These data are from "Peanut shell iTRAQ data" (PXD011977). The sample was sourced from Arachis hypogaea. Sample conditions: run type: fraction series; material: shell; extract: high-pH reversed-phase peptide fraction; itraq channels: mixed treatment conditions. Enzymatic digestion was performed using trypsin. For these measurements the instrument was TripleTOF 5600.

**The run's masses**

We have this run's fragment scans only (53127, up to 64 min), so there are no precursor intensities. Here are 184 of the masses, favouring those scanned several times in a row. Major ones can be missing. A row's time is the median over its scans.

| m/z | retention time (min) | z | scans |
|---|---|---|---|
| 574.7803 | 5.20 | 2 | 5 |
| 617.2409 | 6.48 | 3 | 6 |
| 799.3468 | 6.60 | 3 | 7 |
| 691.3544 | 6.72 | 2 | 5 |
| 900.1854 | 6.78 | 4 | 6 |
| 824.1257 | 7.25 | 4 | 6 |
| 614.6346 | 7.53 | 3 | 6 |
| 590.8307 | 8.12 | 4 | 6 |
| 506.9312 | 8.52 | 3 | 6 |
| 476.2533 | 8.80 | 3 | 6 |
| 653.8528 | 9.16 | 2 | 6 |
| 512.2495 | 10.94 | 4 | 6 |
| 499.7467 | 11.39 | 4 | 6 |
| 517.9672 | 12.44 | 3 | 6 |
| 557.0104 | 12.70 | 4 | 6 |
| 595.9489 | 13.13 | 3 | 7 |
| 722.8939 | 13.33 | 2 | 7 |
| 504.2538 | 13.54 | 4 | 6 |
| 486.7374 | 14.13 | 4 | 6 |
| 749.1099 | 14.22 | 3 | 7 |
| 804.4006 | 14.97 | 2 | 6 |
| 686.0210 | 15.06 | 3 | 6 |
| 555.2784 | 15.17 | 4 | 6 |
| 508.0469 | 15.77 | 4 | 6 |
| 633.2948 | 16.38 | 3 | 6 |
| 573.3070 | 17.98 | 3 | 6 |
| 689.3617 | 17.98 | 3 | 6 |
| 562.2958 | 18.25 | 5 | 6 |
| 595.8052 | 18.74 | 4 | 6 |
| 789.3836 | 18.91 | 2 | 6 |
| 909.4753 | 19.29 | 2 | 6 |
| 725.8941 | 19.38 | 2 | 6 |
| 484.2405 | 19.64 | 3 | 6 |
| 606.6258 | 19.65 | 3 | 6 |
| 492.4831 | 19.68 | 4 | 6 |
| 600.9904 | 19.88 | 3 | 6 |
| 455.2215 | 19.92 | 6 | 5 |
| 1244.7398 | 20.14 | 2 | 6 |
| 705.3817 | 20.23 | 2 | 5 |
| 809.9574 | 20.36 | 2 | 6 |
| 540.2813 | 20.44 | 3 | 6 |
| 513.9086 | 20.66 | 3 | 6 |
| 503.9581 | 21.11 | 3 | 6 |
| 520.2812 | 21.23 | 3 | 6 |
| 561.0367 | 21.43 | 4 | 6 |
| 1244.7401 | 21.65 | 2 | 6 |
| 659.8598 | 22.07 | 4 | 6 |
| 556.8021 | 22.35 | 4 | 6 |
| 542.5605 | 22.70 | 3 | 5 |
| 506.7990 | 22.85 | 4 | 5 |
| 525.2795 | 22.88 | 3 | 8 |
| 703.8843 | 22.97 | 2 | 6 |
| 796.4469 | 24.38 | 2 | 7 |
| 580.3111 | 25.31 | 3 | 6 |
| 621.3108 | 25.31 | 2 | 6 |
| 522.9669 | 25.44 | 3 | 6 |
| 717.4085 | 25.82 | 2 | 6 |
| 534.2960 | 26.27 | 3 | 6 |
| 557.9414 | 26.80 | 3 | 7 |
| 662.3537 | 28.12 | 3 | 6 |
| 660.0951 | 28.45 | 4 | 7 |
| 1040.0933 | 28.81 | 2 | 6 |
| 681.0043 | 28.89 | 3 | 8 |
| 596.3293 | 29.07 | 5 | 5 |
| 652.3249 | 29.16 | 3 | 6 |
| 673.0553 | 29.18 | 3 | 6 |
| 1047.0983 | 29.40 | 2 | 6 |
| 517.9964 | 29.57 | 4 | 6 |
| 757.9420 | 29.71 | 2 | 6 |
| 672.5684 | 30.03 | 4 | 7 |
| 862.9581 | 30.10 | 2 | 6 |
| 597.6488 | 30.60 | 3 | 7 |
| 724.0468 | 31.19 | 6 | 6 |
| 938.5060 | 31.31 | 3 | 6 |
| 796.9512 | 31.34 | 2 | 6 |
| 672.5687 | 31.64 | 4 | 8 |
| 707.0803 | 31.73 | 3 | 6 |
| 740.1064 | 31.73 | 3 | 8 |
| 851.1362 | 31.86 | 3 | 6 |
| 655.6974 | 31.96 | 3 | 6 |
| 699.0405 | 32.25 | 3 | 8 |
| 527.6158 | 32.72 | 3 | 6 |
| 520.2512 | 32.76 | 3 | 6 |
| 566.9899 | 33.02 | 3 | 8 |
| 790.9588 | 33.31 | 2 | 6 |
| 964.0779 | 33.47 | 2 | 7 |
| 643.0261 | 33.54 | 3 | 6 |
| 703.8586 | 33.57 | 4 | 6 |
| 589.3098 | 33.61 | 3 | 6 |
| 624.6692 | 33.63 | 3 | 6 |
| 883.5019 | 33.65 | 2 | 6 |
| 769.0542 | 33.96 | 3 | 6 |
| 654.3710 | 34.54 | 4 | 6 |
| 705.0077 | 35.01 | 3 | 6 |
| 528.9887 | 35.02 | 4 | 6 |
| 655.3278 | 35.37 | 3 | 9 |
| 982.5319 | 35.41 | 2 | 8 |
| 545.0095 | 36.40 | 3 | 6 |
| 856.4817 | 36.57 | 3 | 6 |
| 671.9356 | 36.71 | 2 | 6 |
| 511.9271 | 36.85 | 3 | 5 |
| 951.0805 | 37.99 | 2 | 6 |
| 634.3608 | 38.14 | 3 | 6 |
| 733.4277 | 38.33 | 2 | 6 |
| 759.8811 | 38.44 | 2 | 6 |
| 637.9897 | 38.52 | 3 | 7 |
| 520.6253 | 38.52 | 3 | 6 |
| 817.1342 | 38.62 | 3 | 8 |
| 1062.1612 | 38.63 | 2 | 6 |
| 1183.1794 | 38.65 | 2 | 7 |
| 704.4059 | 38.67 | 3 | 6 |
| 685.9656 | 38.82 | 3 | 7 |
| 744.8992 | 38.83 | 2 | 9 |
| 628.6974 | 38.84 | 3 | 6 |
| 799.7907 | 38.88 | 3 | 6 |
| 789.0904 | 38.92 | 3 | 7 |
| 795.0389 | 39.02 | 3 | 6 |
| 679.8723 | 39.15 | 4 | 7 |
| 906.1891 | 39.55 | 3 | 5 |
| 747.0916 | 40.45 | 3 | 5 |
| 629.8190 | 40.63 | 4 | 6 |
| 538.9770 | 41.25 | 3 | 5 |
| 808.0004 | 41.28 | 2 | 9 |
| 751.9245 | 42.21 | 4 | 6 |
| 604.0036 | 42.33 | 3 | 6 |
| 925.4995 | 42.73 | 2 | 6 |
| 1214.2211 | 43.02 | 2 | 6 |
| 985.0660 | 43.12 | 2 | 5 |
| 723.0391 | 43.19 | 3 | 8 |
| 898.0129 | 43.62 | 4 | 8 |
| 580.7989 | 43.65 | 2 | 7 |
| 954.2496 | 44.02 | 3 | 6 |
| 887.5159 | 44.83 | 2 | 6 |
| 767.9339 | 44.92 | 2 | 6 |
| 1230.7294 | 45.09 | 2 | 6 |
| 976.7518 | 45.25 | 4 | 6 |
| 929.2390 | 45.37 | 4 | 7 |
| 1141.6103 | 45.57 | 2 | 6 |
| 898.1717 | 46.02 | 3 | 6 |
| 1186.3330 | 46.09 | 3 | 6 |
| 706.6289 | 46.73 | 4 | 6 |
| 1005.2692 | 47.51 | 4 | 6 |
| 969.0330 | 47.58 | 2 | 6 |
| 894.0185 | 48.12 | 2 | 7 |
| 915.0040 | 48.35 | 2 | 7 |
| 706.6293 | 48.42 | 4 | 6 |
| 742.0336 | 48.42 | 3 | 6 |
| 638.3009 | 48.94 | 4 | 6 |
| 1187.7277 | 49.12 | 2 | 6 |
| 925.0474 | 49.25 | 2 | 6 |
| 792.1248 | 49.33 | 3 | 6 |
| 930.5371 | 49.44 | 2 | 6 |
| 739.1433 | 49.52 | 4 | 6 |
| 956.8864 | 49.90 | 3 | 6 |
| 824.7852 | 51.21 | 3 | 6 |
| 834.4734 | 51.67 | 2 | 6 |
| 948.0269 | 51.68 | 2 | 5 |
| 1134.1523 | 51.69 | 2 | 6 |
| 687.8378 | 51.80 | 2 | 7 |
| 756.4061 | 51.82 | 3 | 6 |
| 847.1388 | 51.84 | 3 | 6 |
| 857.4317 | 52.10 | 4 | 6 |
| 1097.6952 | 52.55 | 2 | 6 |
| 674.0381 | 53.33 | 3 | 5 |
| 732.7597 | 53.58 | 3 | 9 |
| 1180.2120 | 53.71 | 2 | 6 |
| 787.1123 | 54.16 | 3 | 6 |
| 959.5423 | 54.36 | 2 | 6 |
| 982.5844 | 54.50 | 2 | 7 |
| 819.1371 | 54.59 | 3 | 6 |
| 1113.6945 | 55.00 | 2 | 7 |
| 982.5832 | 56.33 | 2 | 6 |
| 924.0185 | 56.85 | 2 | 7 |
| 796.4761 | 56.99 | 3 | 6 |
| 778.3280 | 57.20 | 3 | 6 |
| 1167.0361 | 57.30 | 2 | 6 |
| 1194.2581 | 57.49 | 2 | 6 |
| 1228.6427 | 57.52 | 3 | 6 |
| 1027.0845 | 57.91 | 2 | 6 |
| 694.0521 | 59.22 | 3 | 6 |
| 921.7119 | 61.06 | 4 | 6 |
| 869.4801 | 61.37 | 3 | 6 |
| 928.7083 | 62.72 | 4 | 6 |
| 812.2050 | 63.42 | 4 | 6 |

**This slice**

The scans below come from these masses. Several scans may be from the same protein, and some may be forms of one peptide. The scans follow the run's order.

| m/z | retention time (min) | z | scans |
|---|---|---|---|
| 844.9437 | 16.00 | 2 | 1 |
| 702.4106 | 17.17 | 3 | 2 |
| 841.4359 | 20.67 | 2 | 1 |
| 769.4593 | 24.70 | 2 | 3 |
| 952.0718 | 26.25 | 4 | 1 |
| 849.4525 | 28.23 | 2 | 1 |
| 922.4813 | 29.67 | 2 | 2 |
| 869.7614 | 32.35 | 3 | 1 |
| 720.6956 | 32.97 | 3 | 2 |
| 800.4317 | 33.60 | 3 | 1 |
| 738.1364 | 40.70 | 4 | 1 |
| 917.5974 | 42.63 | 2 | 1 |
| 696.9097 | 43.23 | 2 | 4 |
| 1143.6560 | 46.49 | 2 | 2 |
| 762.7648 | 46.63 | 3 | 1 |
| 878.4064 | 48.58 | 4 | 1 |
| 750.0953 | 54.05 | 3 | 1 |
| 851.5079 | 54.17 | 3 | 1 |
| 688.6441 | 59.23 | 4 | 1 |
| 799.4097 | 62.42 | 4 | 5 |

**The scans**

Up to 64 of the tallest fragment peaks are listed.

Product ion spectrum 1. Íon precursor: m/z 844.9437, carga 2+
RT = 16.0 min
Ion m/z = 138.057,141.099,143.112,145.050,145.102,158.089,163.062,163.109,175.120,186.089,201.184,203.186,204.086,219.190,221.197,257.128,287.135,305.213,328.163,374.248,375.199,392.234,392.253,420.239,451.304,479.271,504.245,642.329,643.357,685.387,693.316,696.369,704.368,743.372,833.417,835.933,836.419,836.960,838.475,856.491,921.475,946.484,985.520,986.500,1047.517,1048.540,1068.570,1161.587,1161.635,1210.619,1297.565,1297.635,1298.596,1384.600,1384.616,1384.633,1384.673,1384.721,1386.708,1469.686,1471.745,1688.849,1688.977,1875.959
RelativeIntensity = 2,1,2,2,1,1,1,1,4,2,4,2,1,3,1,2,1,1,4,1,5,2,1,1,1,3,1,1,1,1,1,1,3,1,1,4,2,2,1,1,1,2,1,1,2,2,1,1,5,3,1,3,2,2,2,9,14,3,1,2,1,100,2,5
Interpreted peaks: 175.12 y1 +R, 375.20 y3 +AE, 504.25 y4 +E, 704.37 y6 +TV, 833.42 y7 +E, 946.48 y8 +I, 1047.52 y9 +T, 1210.62 y10 +Y, 1297.64 y11 +S, 392.25 b1 +[iTRAQ8plex]-S, 479.27 b2 +S, 642.33 b3 +Y, 856.49 b5 +TI, 985.52 b6 +E, 158.09 y1-NH3, 287.14 y2-NH3, 838.48 b5-H2O, 1068.57 b7-H2O, 835.93 precursor-H2O²⁺, 836.42 precursor-NH3²⁺, 305.21 whole tag
Call: [iTRAQ8plex]-SSYTIETVEAER (99%)

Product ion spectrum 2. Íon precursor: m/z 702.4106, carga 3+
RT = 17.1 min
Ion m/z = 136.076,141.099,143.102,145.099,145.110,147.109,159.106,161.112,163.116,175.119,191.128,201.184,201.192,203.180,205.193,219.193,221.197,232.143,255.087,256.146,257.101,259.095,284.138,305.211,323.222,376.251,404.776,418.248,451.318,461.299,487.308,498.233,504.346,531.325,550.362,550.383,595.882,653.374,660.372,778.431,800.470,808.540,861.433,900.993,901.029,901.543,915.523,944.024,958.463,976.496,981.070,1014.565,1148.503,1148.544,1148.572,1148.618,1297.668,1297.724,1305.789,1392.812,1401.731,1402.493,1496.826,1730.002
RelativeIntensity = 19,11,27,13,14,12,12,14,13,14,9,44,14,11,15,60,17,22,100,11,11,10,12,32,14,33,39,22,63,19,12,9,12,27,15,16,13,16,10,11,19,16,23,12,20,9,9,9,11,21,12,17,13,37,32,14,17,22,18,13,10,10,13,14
Interpreted peaks: 451.32 y1 +K[iTRAQ8plex], 550.38 y2 +V, 800.47 y4 +SY, 915.52 y5 +D, 1014.57 y6 +V, 1297.72 y8 +PW, 1730.00 y9 +K[iTRAQ8plex], 376.25 b1 +[iTRAQ8plex]-A, 808.54 b2 +K[iTRAQ8plex], 404.78 b2²⁺, 595.88 b5²⁺ +PWV, 1305.79 b6 +D, 1392.81 b7 +S, 778.43 b8²⁺ +Y, 498.23 internal PWVD, 136.08 immonium Y, 305.21 whole tag
Call: [iTRAQ8plex]-AK[iTRAQ8plex]PWVDSYVK[iTRAQ8plex] (99%)

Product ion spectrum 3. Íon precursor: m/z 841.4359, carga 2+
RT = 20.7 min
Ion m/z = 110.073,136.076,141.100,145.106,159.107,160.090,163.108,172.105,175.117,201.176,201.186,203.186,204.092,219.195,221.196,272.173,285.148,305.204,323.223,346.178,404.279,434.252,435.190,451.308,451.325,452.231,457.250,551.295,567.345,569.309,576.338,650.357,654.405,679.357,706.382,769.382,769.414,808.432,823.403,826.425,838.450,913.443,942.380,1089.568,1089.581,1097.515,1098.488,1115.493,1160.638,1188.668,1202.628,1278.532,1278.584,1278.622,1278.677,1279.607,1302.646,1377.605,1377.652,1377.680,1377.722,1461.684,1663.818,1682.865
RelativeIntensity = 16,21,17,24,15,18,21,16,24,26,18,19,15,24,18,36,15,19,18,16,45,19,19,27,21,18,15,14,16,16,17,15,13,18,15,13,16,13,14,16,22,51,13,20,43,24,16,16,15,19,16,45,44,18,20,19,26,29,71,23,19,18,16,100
Interpreted peaks: 175.12 y1 +R, 452.23 y4 +GGY, 551.30 y5 +V, 679.36 y6 +Q, 826.43 y7 +F, 913.44 y8 +S, 1115.49 y10 +SD, 1278.58 y11 +Y, 404.28 b1 +[iTRAQ8plex]-V, 567.35 b2 +Y, 769.41 b4 +SD, 1097.52 y10-H2O, 1098.49 y10-NH3, 136.08 immonium Y
Call: [iTRAQ8plex]-VYSDSFQVGGYR (99%)

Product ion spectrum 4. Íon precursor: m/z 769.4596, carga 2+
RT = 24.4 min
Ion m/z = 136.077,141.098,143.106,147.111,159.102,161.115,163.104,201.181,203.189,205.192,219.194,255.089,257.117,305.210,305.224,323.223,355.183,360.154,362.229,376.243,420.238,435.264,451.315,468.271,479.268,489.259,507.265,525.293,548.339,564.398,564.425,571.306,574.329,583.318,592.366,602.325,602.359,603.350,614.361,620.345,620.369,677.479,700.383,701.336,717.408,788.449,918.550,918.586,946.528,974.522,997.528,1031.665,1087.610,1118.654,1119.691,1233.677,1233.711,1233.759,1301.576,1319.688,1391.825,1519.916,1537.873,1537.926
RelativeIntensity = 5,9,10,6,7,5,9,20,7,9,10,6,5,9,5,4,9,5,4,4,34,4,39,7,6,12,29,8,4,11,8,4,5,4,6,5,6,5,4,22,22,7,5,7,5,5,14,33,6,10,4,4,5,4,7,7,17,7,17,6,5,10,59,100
Interpreted peaks: 451.32 y1 +K[iTRAQ8plex], 564.40 y2 +I, 918.59 y5 +PAW, 1031.67 y6 +I, 420.24 b1 +[iTRAQ8plex]-D, 507.27 b2 +S, 620.35 b3 +I, 717.41 b4 +P, 788.45 b5 +A, 974.52 b6 +W, 1087.61 b7 +I, 489.26 b2-H2O, 479.27 a2, 592.37 a3, 946.53 a6, 305.21 whole tag
Call: [iTRAQ8plex]-DSIPAWIK[iTRAQ8plex] (99%)

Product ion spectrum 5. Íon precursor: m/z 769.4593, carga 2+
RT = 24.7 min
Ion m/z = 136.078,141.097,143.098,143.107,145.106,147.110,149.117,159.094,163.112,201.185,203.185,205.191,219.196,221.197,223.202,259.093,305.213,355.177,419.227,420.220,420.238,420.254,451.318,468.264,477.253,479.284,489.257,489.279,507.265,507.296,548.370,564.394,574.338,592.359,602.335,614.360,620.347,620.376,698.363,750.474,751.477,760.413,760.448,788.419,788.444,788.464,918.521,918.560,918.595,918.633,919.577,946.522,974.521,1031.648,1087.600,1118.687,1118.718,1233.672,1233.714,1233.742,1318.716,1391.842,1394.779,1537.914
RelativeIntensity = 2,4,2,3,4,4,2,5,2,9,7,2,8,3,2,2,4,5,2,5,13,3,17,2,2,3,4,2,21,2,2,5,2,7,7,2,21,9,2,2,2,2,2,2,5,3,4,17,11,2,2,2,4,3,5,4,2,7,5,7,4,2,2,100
Same precursor as scan 4 and at about the same time. Shared peaks include scan 4's b2, b3, b5, b6, b7, y1, y2 and y6.
Interpreted peaks: 451.32 y1 +K[iTRAQ8plex], 564.39 y2 +I, 750.47 y3 +W, 918.56 y5 +PA, 1031.65 y6 +I, 1118.69 y7 +S, 420.24 b1 +[iTRAQ8plex]-D, 507.27 b2 +S, 620.35 b3 +I, 788.44 b5 +PA, 974.52 b6 +W, 1087.60 b7 +I, 489.26 b2-H2O, 602.34 b3-H2O, 479.28 a2, 592.36 a3, 946.52 a6, 760.45 precursor-H2O²⁺, 1537.91 precursor, 159.09 immonium W
Call: [iTRAQ8plex]-DSIPAWIK[iTRAQ8plex] (99%)

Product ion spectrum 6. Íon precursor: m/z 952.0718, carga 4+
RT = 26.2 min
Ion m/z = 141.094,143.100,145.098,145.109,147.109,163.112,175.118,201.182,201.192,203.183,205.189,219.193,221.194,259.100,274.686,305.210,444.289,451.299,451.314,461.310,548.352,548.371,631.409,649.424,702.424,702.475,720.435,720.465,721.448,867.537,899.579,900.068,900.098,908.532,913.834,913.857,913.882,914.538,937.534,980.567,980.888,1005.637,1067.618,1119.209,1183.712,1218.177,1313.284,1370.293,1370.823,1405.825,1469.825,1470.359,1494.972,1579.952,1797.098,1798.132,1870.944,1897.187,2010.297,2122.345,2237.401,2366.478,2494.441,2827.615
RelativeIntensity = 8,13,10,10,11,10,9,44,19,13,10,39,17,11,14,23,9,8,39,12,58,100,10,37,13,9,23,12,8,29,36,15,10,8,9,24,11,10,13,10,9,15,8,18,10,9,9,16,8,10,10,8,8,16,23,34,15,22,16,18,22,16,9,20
Interpreted peaks: 451.31 y1 +K[iTRAQ8plex], 548.37 y2 +P, 274.69 y2²⁺, 649.42 y3 +T, 720.47 y4 +A, 867.54 y5 +F, 461.31 b1 +[iTRAQ8plex]-R, 1798.13 b7, 899.58 b7²⁺, 1897.19 b8 +V, 2010.30 b9 +L, 1005.64 b9²⁺, 2237.40 b11 +LN, 1119.21 b11²⁺, 2366.48 b12 +E, 1183.71 b12²⁺, 1370.29 b15²⁺ +EED, 913.86 b15³⁺, 1405.83 b16²⁺ +A, 937.53 b16³⁺, 1469.83 b17²⁺ +Q, 631.41 y3-H2O, 305.21 whole tag
Call: [iTRAQ8plex]-RK[iTRAQ8plex]PIK[iTRAQ8plex]FDVLLNEEEDAQFATPK[iTRAQ8plex] (99%)

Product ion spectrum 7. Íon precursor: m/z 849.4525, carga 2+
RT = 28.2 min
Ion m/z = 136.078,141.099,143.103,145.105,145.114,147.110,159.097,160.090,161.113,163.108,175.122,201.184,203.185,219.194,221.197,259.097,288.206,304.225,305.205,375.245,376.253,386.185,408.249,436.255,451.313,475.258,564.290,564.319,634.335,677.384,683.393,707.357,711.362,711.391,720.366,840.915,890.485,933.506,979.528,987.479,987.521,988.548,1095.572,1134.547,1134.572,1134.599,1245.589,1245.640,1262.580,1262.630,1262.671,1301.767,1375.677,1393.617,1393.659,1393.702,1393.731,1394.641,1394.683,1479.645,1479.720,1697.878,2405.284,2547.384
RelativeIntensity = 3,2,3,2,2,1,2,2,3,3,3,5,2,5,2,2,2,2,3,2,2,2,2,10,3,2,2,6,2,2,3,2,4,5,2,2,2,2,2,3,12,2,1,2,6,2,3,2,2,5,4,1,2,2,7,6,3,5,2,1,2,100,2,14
Interpreted peaks: 175.12 y1 +R, 288.21 y2 +L, 375.25 y3 +S, 720.37 y6 +SEE, 890.49 y8 +GI, 987.52 y9 +P, 1134.57 y10 +F, 1262.63 y11 +Q, 436.26 b1 +[iTRAQ8plex]-M, 564.32 b2 +Q, 711.39 b3 +F, 1245.59 y11-NH3, 1393.66 b10-NH3, 683.39 a3
Call: [iTRAQ8plex]-MQFPGISEESLR (99%)

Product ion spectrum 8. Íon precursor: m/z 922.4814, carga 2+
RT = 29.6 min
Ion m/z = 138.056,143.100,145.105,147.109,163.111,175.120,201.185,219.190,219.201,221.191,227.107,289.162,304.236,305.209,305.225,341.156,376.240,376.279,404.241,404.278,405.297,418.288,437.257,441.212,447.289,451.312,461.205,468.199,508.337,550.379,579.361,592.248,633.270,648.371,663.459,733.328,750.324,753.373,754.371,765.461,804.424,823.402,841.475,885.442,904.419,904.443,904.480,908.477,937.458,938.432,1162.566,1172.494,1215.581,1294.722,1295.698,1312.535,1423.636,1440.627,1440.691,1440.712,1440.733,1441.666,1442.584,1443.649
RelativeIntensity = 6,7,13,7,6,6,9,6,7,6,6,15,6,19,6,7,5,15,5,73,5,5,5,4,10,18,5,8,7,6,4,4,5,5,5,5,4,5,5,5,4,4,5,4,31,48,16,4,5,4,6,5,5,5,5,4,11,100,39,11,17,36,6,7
Interpreted peaks: 175.12 y1 +R, 289.16 y2 +N, 461.21 y4 +GD, 592.25 y5 +M, 937.46 y8 +VFV, 1440.63 y12, 404.28 b1 +[iTRAQ8plex]-V, 1440.73 b10, 1423.64 y12-NH3, 376.28 a1, 305.21 whole tag
Call: [iTRAQ8plex]-VPENYVFVMGDNR (99%)

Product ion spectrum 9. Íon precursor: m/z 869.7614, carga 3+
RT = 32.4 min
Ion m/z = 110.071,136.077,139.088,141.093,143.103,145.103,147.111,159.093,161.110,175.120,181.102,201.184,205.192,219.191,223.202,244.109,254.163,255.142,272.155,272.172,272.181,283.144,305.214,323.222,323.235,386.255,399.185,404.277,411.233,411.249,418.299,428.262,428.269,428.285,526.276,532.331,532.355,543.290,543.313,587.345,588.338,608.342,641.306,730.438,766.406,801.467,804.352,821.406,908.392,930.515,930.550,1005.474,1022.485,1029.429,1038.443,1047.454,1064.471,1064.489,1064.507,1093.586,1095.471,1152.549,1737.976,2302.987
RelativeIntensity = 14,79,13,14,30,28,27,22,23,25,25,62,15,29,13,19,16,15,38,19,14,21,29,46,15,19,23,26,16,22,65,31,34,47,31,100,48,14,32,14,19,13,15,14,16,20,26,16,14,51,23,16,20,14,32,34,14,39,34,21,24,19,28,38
Interpreted peaks: 175.12 y1 +R, 272.17 y2 +P, 428.27 y3 +R, 543.29 y4 +D, 272.16 y4²⁺, 821.41 y6 +YD, 1064.49 y8 +GW, 1038.44 y17²⁺, 1095.47 y18²⁺ +N, 418.30 b1 +[iTRAQ8plex]-L, 532.33 b2 +N, 730.44 b4 +PT, 801.47 b5 +A, 930.52 b6 +E, 1093.59 b7 +Y, 255.14 y2-NH3, 411.25 y3-NH3, 526.28 y4-NH3, 641.31 y5-NH3, 804.35 y6-NH3, 1047.45 y8-NH3, 244.11 internal GW, 399.19 internal PTAE, 136.08 immonium Y, 159.09 immonium W, 305.21 whole tag
Call: [iTRAQ8plex]-LNPTAEYFTSDGWYDDRPR (99%)

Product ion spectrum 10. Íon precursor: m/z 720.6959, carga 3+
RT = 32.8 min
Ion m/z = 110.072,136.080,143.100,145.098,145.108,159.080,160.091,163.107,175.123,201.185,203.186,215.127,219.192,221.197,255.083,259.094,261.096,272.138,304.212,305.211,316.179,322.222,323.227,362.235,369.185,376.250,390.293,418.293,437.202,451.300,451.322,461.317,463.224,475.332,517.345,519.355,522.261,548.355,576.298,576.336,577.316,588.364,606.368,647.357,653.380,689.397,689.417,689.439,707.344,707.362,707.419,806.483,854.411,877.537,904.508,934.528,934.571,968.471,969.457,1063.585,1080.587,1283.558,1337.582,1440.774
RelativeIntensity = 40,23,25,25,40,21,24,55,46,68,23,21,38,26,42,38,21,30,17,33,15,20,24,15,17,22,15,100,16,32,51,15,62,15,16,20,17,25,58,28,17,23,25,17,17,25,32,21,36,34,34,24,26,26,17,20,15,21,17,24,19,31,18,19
Interpreted peaks: 463.22 y4, 576.30 y5 +L, 707.34 y6 +M, 854.41 y7 +F, 1283.56 y11, 418.29 b1 +[iTRAQ8plex]-L, 606.37 b3 +TS, 707.42 b4 +T, 806.48 b5 +V, 1063.59 b8 +AGE, 272.14 y2-NH3, 1337.58 y12-NH3, 588.36 b3-H2O, 689.42 b4-H2O, 390.29 a1, 305.21 whole tag
Call: [iTRAQ8plex]-LTSTVAGEENFMLSSNR (99%)

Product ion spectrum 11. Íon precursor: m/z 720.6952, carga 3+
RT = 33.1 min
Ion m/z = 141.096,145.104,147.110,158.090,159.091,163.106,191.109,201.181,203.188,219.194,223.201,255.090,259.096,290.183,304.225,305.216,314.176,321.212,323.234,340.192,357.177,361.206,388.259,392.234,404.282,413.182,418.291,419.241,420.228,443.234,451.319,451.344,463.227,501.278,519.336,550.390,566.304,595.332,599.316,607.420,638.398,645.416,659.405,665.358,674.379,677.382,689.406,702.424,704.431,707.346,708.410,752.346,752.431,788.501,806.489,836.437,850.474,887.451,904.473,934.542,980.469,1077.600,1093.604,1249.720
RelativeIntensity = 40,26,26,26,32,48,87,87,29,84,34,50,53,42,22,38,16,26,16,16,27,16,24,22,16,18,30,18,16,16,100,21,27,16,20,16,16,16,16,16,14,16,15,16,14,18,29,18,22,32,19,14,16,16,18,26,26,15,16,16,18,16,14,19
The same precursor as scan 10 and at about the same time. The peaks in common include scan 10's b1, b5, y4 and y6.
Interpreted peaks: 463.23 y4, 707.35 y6 +ML, 418.29 b1 +[iTRAQ8plex]-L, 519.34 b2 +T, 806.49 b5 +STV, 934.54 b7 +AG, 158.09 y1-NH3, 689.41 b4-H2O
Call: [iTRAQ8plex]-LTSTVAGEENFMLSSNR (90%)

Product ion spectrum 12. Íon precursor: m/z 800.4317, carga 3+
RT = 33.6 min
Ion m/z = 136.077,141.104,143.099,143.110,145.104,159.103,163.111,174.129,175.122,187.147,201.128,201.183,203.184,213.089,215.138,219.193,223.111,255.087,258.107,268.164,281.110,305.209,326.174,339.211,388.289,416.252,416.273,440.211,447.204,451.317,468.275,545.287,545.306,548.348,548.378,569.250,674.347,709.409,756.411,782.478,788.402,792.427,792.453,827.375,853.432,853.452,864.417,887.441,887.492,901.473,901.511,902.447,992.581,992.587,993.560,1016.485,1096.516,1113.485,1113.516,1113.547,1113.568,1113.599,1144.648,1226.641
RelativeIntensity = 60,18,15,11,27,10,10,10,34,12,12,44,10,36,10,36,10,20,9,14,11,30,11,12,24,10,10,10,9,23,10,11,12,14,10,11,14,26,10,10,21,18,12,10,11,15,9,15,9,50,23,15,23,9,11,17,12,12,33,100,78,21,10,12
Interpreted peaks: 175.12 y1 +R, 545.31 y4 +EQL, 674.35 y5 +E, 788.40 y6 +N, 901.47 y7 +L, 1016.49 y8 +D, 1113.55 y9 +P, 1226.64 y10 +L, 709.41 b3 +[iTRAQ8plex]-KFE, 1096.52 y9-NH3, 792.45 b4-H2O, 992.58 b6-H2O, 993.56 b6-NH3, 326.17 internal LPD, 440.21 internal PDLN, 136.08 immonium Y
Call: [iTRAQ8plex]-KFETLSYLPDLNEEQLR (75%); alternatively K[iTRAQ8plex]FETLSYLPDLNEEQLR (25%)
The fragments leave the site open.

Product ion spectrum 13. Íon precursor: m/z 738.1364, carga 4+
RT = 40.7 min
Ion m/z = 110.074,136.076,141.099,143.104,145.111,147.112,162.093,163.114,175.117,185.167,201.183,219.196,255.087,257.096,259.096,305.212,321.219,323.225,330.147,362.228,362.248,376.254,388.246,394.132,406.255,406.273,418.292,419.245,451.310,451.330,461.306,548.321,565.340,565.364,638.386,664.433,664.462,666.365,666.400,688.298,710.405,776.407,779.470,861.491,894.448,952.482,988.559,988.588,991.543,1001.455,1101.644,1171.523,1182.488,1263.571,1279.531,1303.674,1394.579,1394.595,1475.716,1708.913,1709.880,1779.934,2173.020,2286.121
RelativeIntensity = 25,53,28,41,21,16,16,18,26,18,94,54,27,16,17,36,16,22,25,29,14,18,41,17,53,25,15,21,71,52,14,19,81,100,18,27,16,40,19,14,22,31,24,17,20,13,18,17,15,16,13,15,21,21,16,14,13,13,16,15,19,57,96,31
Interpreted peaks: 451.31 y1 +K[iTRAQ8plex], 565.36 y2 +N, 664.43 y3 +V, 406.26 b1 +[iTRAQ8plex]-T, 666.37 b3 +PY, 779.47 b4 +L, 991.54 b6 +PD, 1708.91 b12, 1779.93 b13 +A, 2173.02 b16 +YDD, 2286.12 b17 +L, 638.39 a3, 136.08 immonium Y, 305.21 whole tag
Call: [iTRAQ8plex]-TPYLPDGRFDLEAYDDLVNK[iTRAQ8plex] (99%)

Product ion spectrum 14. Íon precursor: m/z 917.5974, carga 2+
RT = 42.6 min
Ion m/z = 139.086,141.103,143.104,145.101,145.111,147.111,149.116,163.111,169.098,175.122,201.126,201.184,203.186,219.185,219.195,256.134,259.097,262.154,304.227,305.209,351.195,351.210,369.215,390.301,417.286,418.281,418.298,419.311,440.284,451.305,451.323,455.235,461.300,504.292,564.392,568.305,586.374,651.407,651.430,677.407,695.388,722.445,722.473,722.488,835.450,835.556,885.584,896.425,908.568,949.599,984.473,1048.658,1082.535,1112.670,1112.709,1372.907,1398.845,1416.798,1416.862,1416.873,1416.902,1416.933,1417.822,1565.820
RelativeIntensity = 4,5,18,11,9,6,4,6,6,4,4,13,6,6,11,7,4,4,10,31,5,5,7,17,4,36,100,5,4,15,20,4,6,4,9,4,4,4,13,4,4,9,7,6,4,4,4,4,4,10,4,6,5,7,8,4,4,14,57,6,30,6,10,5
Interpreted peaks: 451.32 y1 +K[iTRAQ8plex], 564.39 y2 +L, 651.43 y3 +S, 722.47 y4 +A, 835.56 y5 +L, 949.60 y6 +N, 1048.66 y7 +V, 1416.87 y11, 418.30 b1 +[iTRAQ8plex]-I, 885.58 b6, 1112.71 b8 +NL, 651.41 y10-H2O²⁺, 1398.85 y11-H2O, 390.30 a1, 908.57 precursor-H2O²⁺, 369.22 internal PASI, 440.28 internal IVNL
Call: [iTRAQ8plex]-IPASIVNLASLK[iTRAQ8plex] (99%)

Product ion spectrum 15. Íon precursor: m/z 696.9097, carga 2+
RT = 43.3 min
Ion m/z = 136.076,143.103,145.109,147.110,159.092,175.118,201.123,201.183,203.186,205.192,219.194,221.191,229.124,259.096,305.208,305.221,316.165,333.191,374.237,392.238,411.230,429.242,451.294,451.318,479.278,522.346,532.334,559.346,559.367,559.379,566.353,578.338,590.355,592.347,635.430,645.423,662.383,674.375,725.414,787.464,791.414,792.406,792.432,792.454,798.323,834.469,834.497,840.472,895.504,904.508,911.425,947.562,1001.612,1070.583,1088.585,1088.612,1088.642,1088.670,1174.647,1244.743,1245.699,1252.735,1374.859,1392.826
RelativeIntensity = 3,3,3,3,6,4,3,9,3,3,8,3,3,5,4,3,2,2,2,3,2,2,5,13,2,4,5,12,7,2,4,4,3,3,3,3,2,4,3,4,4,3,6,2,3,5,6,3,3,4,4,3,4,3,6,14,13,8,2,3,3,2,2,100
Interpreted peaks: 175.12 y1 +R, 333.19 y3 +SA, 559.35 y5 +IL, 674.38 y6 +D, 787.46 y7 +L, 1001.61 y9 +TL, 392.24 b1 +[iTRAQ8plex]-S, 834.50 b5, 947.56 b6 +I, 316.17 y3-NH3, 429.24 y4-NH3, 1392.83 precursor
Call: [iTRAQ8plex]-STLLDILSAR (90%)

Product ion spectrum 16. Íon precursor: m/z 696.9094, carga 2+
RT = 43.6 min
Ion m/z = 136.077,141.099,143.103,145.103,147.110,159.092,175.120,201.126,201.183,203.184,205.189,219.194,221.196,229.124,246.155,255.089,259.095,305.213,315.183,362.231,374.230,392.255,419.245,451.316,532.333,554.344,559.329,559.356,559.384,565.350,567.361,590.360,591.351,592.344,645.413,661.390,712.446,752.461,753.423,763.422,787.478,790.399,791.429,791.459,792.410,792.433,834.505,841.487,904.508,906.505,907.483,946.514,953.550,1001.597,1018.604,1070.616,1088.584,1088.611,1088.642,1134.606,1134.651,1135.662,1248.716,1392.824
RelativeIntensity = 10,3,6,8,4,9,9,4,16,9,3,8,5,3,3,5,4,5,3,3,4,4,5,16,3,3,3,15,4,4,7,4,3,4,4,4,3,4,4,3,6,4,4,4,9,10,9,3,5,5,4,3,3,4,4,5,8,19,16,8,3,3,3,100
Same precursor as scan 15 and at about the same time. Shared peaks include scan 15's y1, y5, y7 and y9.
Interpreted peaks: 175.12 y1 +R, 246.16 y2 +A, 559.36 y5 +ILS, 787.48 y7 +LD, 1001.60 y9 +TL, 315.18 y3-H2O, 305.21 whole tag
Call: [iTRAQ8plex]-STLLDILSAR (90%)

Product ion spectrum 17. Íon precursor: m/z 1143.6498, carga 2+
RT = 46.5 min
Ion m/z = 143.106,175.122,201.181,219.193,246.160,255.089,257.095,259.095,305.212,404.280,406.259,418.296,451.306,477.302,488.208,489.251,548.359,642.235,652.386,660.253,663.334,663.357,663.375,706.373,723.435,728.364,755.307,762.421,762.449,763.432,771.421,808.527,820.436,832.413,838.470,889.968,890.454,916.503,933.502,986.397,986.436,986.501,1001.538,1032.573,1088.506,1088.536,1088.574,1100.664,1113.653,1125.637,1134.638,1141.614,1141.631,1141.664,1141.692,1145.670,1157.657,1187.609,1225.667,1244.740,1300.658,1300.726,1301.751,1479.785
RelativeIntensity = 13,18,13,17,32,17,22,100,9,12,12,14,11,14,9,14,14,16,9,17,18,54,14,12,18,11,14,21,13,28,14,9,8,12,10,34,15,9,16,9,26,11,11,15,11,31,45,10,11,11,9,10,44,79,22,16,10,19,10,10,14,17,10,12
Interpreted peaks: 175.12 y1 +R, 246.16 y2 +A, 832.41 y8, 1157.66 y11 +LLV, 406.26 b1 +[iTRAQ8plex]-T, 477.30 b2 +A, 663.36 b4 +AD, 762.42 b5 +V, 916.50 b7 +PG, 1225.67 b10-NH3, 1134.64 precursor-H2O²⁺, 305.21 whole tag
Call: [iTRAQ8plex]-TAADVPGNVLLVTIEGADAR (90%)

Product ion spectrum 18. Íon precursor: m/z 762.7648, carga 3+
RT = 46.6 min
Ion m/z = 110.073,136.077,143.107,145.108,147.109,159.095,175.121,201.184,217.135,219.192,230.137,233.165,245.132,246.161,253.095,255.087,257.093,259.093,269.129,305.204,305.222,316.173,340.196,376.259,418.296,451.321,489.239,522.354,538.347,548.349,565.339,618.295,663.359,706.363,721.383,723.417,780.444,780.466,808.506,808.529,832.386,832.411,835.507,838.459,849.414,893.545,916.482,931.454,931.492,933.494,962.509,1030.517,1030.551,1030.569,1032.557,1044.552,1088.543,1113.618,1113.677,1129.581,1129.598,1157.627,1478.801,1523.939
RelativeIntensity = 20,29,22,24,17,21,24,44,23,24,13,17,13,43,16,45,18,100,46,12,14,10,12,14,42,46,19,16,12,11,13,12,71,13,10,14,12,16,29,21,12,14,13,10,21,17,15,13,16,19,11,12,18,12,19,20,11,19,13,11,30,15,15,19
The same neutral mass as scan 17, at another charge and at about the same time. Shared peaks include scan 17's b4, y1 and y8.
Interpreted peaks: 175.12 y1 +R, 489.24 y5, 618.30 y6 +E, 832.41 y8 +TI, 931.49 y9 +V, 1044.55 y10 +L, 663.36 b4, 1030.55 b8, 1129.60 b9 +V
Call: [iTRAQ8plex]-TAADVPGNVLLVTIEGADAR (90%)

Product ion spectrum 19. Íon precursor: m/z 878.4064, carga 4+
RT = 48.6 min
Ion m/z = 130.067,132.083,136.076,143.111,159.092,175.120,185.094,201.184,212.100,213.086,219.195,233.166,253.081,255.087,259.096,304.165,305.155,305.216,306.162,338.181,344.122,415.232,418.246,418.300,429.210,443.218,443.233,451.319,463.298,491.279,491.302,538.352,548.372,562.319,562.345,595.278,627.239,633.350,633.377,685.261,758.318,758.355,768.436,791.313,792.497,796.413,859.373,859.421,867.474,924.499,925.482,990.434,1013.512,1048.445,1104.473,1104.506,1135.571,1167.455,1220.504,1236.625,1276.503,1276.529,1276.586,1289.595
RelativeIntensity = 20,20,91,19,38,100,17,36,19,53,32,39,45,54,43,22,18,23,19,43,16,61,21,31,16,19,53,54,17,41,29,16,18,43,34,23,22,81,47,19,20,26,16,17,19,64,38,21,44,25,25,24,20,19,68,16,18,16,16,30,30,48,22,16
Interpreted peaks: 175.12 y1 +R, 338.18 y2 +Y, 595.28 y4 +QE, 758.36 y5 +Y, 990.43 y7 +MT, 1104.47 y9 +GG, 1276.53 y11 +GN[Deamidated], 491.30 b1 +[iTRAQ8plex]-W, 562.32 b2 +A, 633.38 b3 +A, 867.47 b5 +YA, 924.50 b6 +G, 1135.57 b9 +PGG, 463.30 a1, 136.08 immonium Y, 159.09 immonium W, 305.22 whole tag
Call: [iTRAQ8plex]-WAAYAGPGGWNDPDMLEVGN[Deamidated]GGMTYQEYR (90%)

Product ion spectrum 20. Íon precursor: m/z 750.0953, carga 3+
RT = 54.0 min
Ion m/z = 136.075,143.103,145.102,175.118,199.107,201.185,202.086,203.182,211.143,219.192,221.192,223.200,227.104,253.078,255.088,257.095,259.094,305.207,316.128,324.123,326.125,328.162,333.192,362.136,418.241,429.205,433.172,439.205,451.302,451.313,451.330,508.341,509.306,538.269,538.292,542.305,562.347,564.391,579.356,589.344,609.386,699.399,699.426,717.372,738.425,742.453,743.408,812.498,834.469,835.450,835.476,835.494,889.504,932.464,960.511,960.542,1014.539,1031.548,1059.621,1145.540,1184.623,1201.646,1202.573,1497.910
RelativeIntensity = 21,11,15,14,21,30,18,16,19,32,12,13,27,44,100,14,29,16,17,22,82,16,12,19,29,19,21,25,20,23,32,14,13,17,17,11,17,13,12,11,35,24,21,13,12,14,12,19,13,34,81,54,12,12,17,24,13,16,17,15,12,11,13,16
Interpreted peaks: 451.31 y1 +K[iTRAQ8plex], 508.34 y2 +G, 609.39 y3 +T, 738.43 y4 +E, 835.48 y5 +P, 418.24 y5²⁺, 202.09 b2 +SN, 316.13 b3 +N, 429.21 b4 +L, 932.46 b9, 1031.55 b10 +V, 1201.65 b12 +LG, 1014.54 b10-NH3, 1184.62 b12-NH3
Call: SNNLLFVSGVLGLVPETGK[iTRAQ8plex] (99%)

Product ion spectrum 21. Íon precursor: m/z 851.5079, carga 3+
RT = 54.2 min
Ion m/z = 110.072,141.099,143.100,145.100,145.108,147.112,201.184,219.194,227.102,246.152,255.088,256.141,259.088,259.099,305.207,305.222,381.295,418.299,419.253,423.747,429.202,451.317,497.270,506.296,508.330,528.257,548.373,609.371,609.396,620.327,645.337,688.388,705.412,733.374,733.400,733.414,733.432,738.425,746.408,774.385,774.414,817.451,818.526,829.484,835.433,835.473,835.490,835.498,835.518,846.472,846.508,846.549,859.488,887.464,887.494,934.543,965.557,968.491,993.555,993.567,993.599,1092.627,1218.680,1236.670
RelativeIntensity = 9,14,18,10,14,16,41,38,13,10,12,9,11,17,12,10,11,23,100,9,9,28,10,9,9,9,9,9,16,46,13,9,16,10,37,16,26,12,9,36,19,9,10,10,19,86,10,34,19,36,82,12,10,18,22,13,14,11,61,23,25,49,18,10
Against scan 20, this peptide measures about 304.24 Da heavier. The peaks in common include scan 20's y1, y2, y3, y4 and y5.
Interpreted peaks: 451.32 y1 +K[iTRAQ8plex], 508.33 y2 +G, 609.40 y3 +T, 738.43 y4 +E, 835.49 y5 +P, 934.54 y6 +V, 609.37 y9²⁺ +LGL, 506.30 b2 +[iTRAQ8plex]-SN, 620.33 b3 +N, 733.41 b4 +L, 846.51 b5 +L, 993.57 b6 +F, 1092.63 b7 +V, 1236.67 b9 +SG, 829.48 b5-NH3, 1218.68 b9-H2O, 705.41 a4
Call: [iTRAQ8plex]-SNNLLFVSGVLGLVPETGK[iTRAQ8plex] (99%)

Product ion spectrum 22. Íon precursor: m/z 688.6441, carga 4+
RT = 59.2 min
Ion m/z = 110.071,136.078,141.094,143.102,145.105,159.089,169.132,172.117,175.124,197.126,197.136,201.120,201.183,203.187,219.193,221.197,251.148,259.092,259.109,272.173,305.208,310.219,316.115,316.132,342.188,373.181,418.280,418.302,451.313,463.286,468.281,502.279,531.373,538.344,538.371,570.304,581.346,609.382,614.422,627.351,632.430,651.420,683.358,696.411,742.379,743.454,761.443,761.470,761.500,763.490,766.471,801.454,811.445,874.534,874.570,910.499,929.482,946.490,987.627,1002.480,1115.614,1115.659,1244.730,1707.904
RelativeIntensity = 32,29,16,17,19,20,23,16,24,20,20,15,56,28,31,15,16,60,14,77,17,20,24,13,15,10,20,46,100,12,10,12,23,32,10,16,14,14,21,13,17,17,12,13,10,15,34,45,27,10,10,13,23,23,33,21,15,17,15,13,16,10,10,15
Interpreted peaks: 451.31 y1 +K[iTRAQ8plex], 538.34 y2 +S, 609.38 y3 +A, 696.41 y4 +S, 811.45 y5 +D, 910.50 y6 +V, 418.30 b1 +[iTRAQ8plex]-L, 531.37 b2 +I, 632.43 b3 +T, 761.47 b4 +E, 874.57 b5 +L, 987.63 b6 +L, 614.42 b3-H2O, 743.45 b4-H2O, 1244.73 b9-H2O, 305.21 whole tag
Call: [iTRAQ8plex]-LITELLTSSPVIAQAVDSASK[iTRAQ8plex] (99%)

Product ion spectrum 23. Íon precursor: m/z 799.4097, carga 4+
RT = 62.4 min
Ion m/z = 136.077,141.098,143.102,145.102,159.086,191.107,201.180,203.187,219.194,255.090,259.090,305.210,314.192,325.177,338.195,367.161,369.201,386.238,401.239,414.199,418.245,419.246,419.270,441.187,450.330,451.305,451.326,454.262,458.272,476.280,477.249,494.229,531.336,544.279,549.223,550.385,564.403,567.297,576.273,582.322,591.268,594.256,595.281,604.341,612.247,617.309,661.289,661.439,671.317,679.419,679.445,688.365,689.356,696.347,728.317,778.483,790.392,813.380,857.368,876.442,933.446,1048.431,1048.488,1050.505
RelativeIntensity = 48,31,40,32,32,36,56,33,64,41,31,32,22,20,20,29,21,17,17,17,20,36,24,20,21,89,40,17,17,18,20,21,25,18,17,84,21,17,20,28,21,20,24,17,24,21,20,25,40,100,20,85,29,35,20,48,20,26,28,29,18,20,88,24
Interpreted peaks: 451.33 y1 +K[iTRAQ8plex], 550.39 y2 +V, 679.42 y3 +E, 778.48 y4 +V, 476.28 b2 +[iTRAQ8plex]-NG, 688.37 b4 +PD, 876.44 b6 +TS, 933.45 b7 +G, 1048.49 b8 +D, 458.27 b2-H2O, 671.32 b4-NH3, 414.20 internal DANL, 136.08 immonium Y
Call: [iTRAQ8plex]-NGPDTSGDVDANLSLMYTNFVEVK[iTRAQ8plex] (90%)

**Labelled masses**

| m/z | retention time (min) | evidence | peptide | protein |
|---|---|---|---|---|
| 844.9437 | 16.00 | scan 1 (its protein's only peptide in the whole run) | [iTRAQ8plex]-SSYTIETVEAER | COP9 signalosome complex subunit 6 (A0A444XBF1) (rests on one peptide) |
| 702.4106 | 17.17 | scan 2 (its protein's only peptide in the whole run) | [iTRAQ8plex]-AK[iTRAQ8plex]PWVDSYVK[iTRAQ8plex] | a variant or close relative of Dienelactone hydrolase domain-containing protein (A0A445ELA9) (rests on one peptide) |
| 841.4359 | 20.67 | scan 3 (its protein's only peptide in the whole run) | [iTRAQ8plex]-VYSDSFQVGGYR | Glycerol-3-phosphate acyltransferase RAM2 (A0A444XR76) (rests on one peptide) |
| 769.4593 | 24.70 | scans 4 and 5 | [iTRAQ8plex]-DSIPAWIK[iTRAQ8plex] | 1,4-alpha-glucan-branching enzyme 1, chloroplastic/amyloplastic (A0A444YPD7) |
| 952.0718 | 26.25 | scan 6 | [iTRAQ8plex]-RK[iTRAQ8plex]PIK[iTRAQ8plex]FDVLLNEEEDAQFATPK[iTRAQ8plex] | Tyrosinase copper-binding domain-containing protein (A0A444ZWU6) |
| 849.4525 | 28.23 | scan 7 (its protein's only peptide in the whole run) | [iTRAQ8plex]-MQFPGISEESLR | CUE domain-containing protein (A0A444XYA2) (rests on one peptide) |
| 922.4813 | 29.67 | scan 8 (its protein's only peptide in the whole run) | [iTRAQ8plex]-VPENYVFVMGDNR | signal peptidase I (A0A445DXM4) (rests on one peptide) |
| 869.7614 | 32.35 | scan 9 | [iTRAQ8plex]-LNPTAEYFTSDGWYDDRPR | 1,4-alpha-glucan-branching enzyme 1, chloroplastic/amyloplastic (A0A444YPD7) |
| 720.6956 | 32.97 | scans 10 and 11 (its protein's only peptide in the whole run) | [iTRAQ8plex]-LTSTVAGEENFMLSSNR | ABC transporter I family member (A0A444XJF3) (rests on one peptide) |
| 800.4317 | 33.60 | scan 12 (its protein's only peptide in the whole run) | [iTRAQ8plex]-KFETLSYLPDLNEEQLR (site uncertain) | RBCS (rests on one peptide) |
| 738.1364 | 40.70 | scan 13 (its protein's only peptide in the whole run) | [iTRAQ8plex]-TPYLPDGRFDLEAYDDLVNK[iTRAQ8plex] | 4-hydroxy-tetrahydrodipicolinate synthase (A0A444XWV8) (rests on one peptide) |
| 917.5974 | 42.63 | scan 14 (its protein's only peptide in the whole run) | [iTRAQ8plex]-IPASIVNLASLK[iTRAQ8plex] | Uncharacterized protein (A0A444Y1M9) (rests on one peptide) |
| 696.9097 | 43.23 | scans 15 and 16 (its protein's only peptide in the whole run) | [iTRAQ8plex]-STLLDILSAR | ABC transporter domain-containing protein (A0A445BG82) (rests on one peptide) |
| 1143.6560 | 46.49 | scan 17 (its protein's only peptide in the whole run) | [iTRAQ8plex]-TAADVPGNVLLVTIEGADAR | RRM domain-containing protein (A0A445CAT4) (rests on one peptide) |
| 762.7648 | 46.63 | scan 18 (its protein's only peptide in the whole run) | [iTRAQ8plex]-TAADVPGNVLLVTIEGADAR | RRM domain-containing protein (A0A445CAT4) (rests on one peptide) |
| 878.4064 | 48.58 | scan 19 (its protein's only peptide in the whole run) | [iTRAQ8plex]-WAAYAGPGGWNDPDMLEVGN[Deamidated]GGMTYQEYR | Alpha-galactosidase (A0A444X4U2) (rests on one peptide) |
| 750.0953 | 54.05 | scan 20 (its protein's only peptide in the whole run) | SNNLLFVSGVLGLVPETGK[iTRAQ8plex] | Perchloric acid soluble translation inhibitor protein (B4UWE2) (rests on one peptide) |
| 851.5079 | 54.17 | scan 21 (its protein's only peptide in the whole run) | [iTRAQ8plex]-SNNLLFVSGVLGLVPETGK[iTRAQ8plex] | Perchloric acid soluble translation inhibitor protein (B4UWE2) (rests on one peptide) |
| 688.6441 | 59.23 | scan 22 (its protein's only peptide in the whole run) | [iTRAQ8plex]-LITELLTSSPVIAQAVDSASK[iTRAQ8plex] | ZZ-type domain-containing protein (A0A445EQK7) (rests on one peptide) |
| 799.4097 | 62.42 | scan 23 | [iTRAQ8plex]-NGPDTSGDVDANLSLMYTNFVEVK[iTRAQ8plex] | Tyrosinase copper-binding domain-containing protein (A0A444ZWU6) |

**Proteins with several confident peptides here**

- Scans 4, 5 and 9: 2 peptides of 1,4-alpha-glucan-branching enzyme 1, chloroplastic/amyloplastic (Ahy_B06g083189, A0A444YPD7). These scans cover residues 291-298 and 811-829 of its 890 residues.
- Scans 6 and 23: 2 peptides of Tyrosinase copper-binding domain-containing protein (Ahy_B03g063269, A0A444ZWU6). These scans cover residues 264-287 and 481-502 of its 571 residues.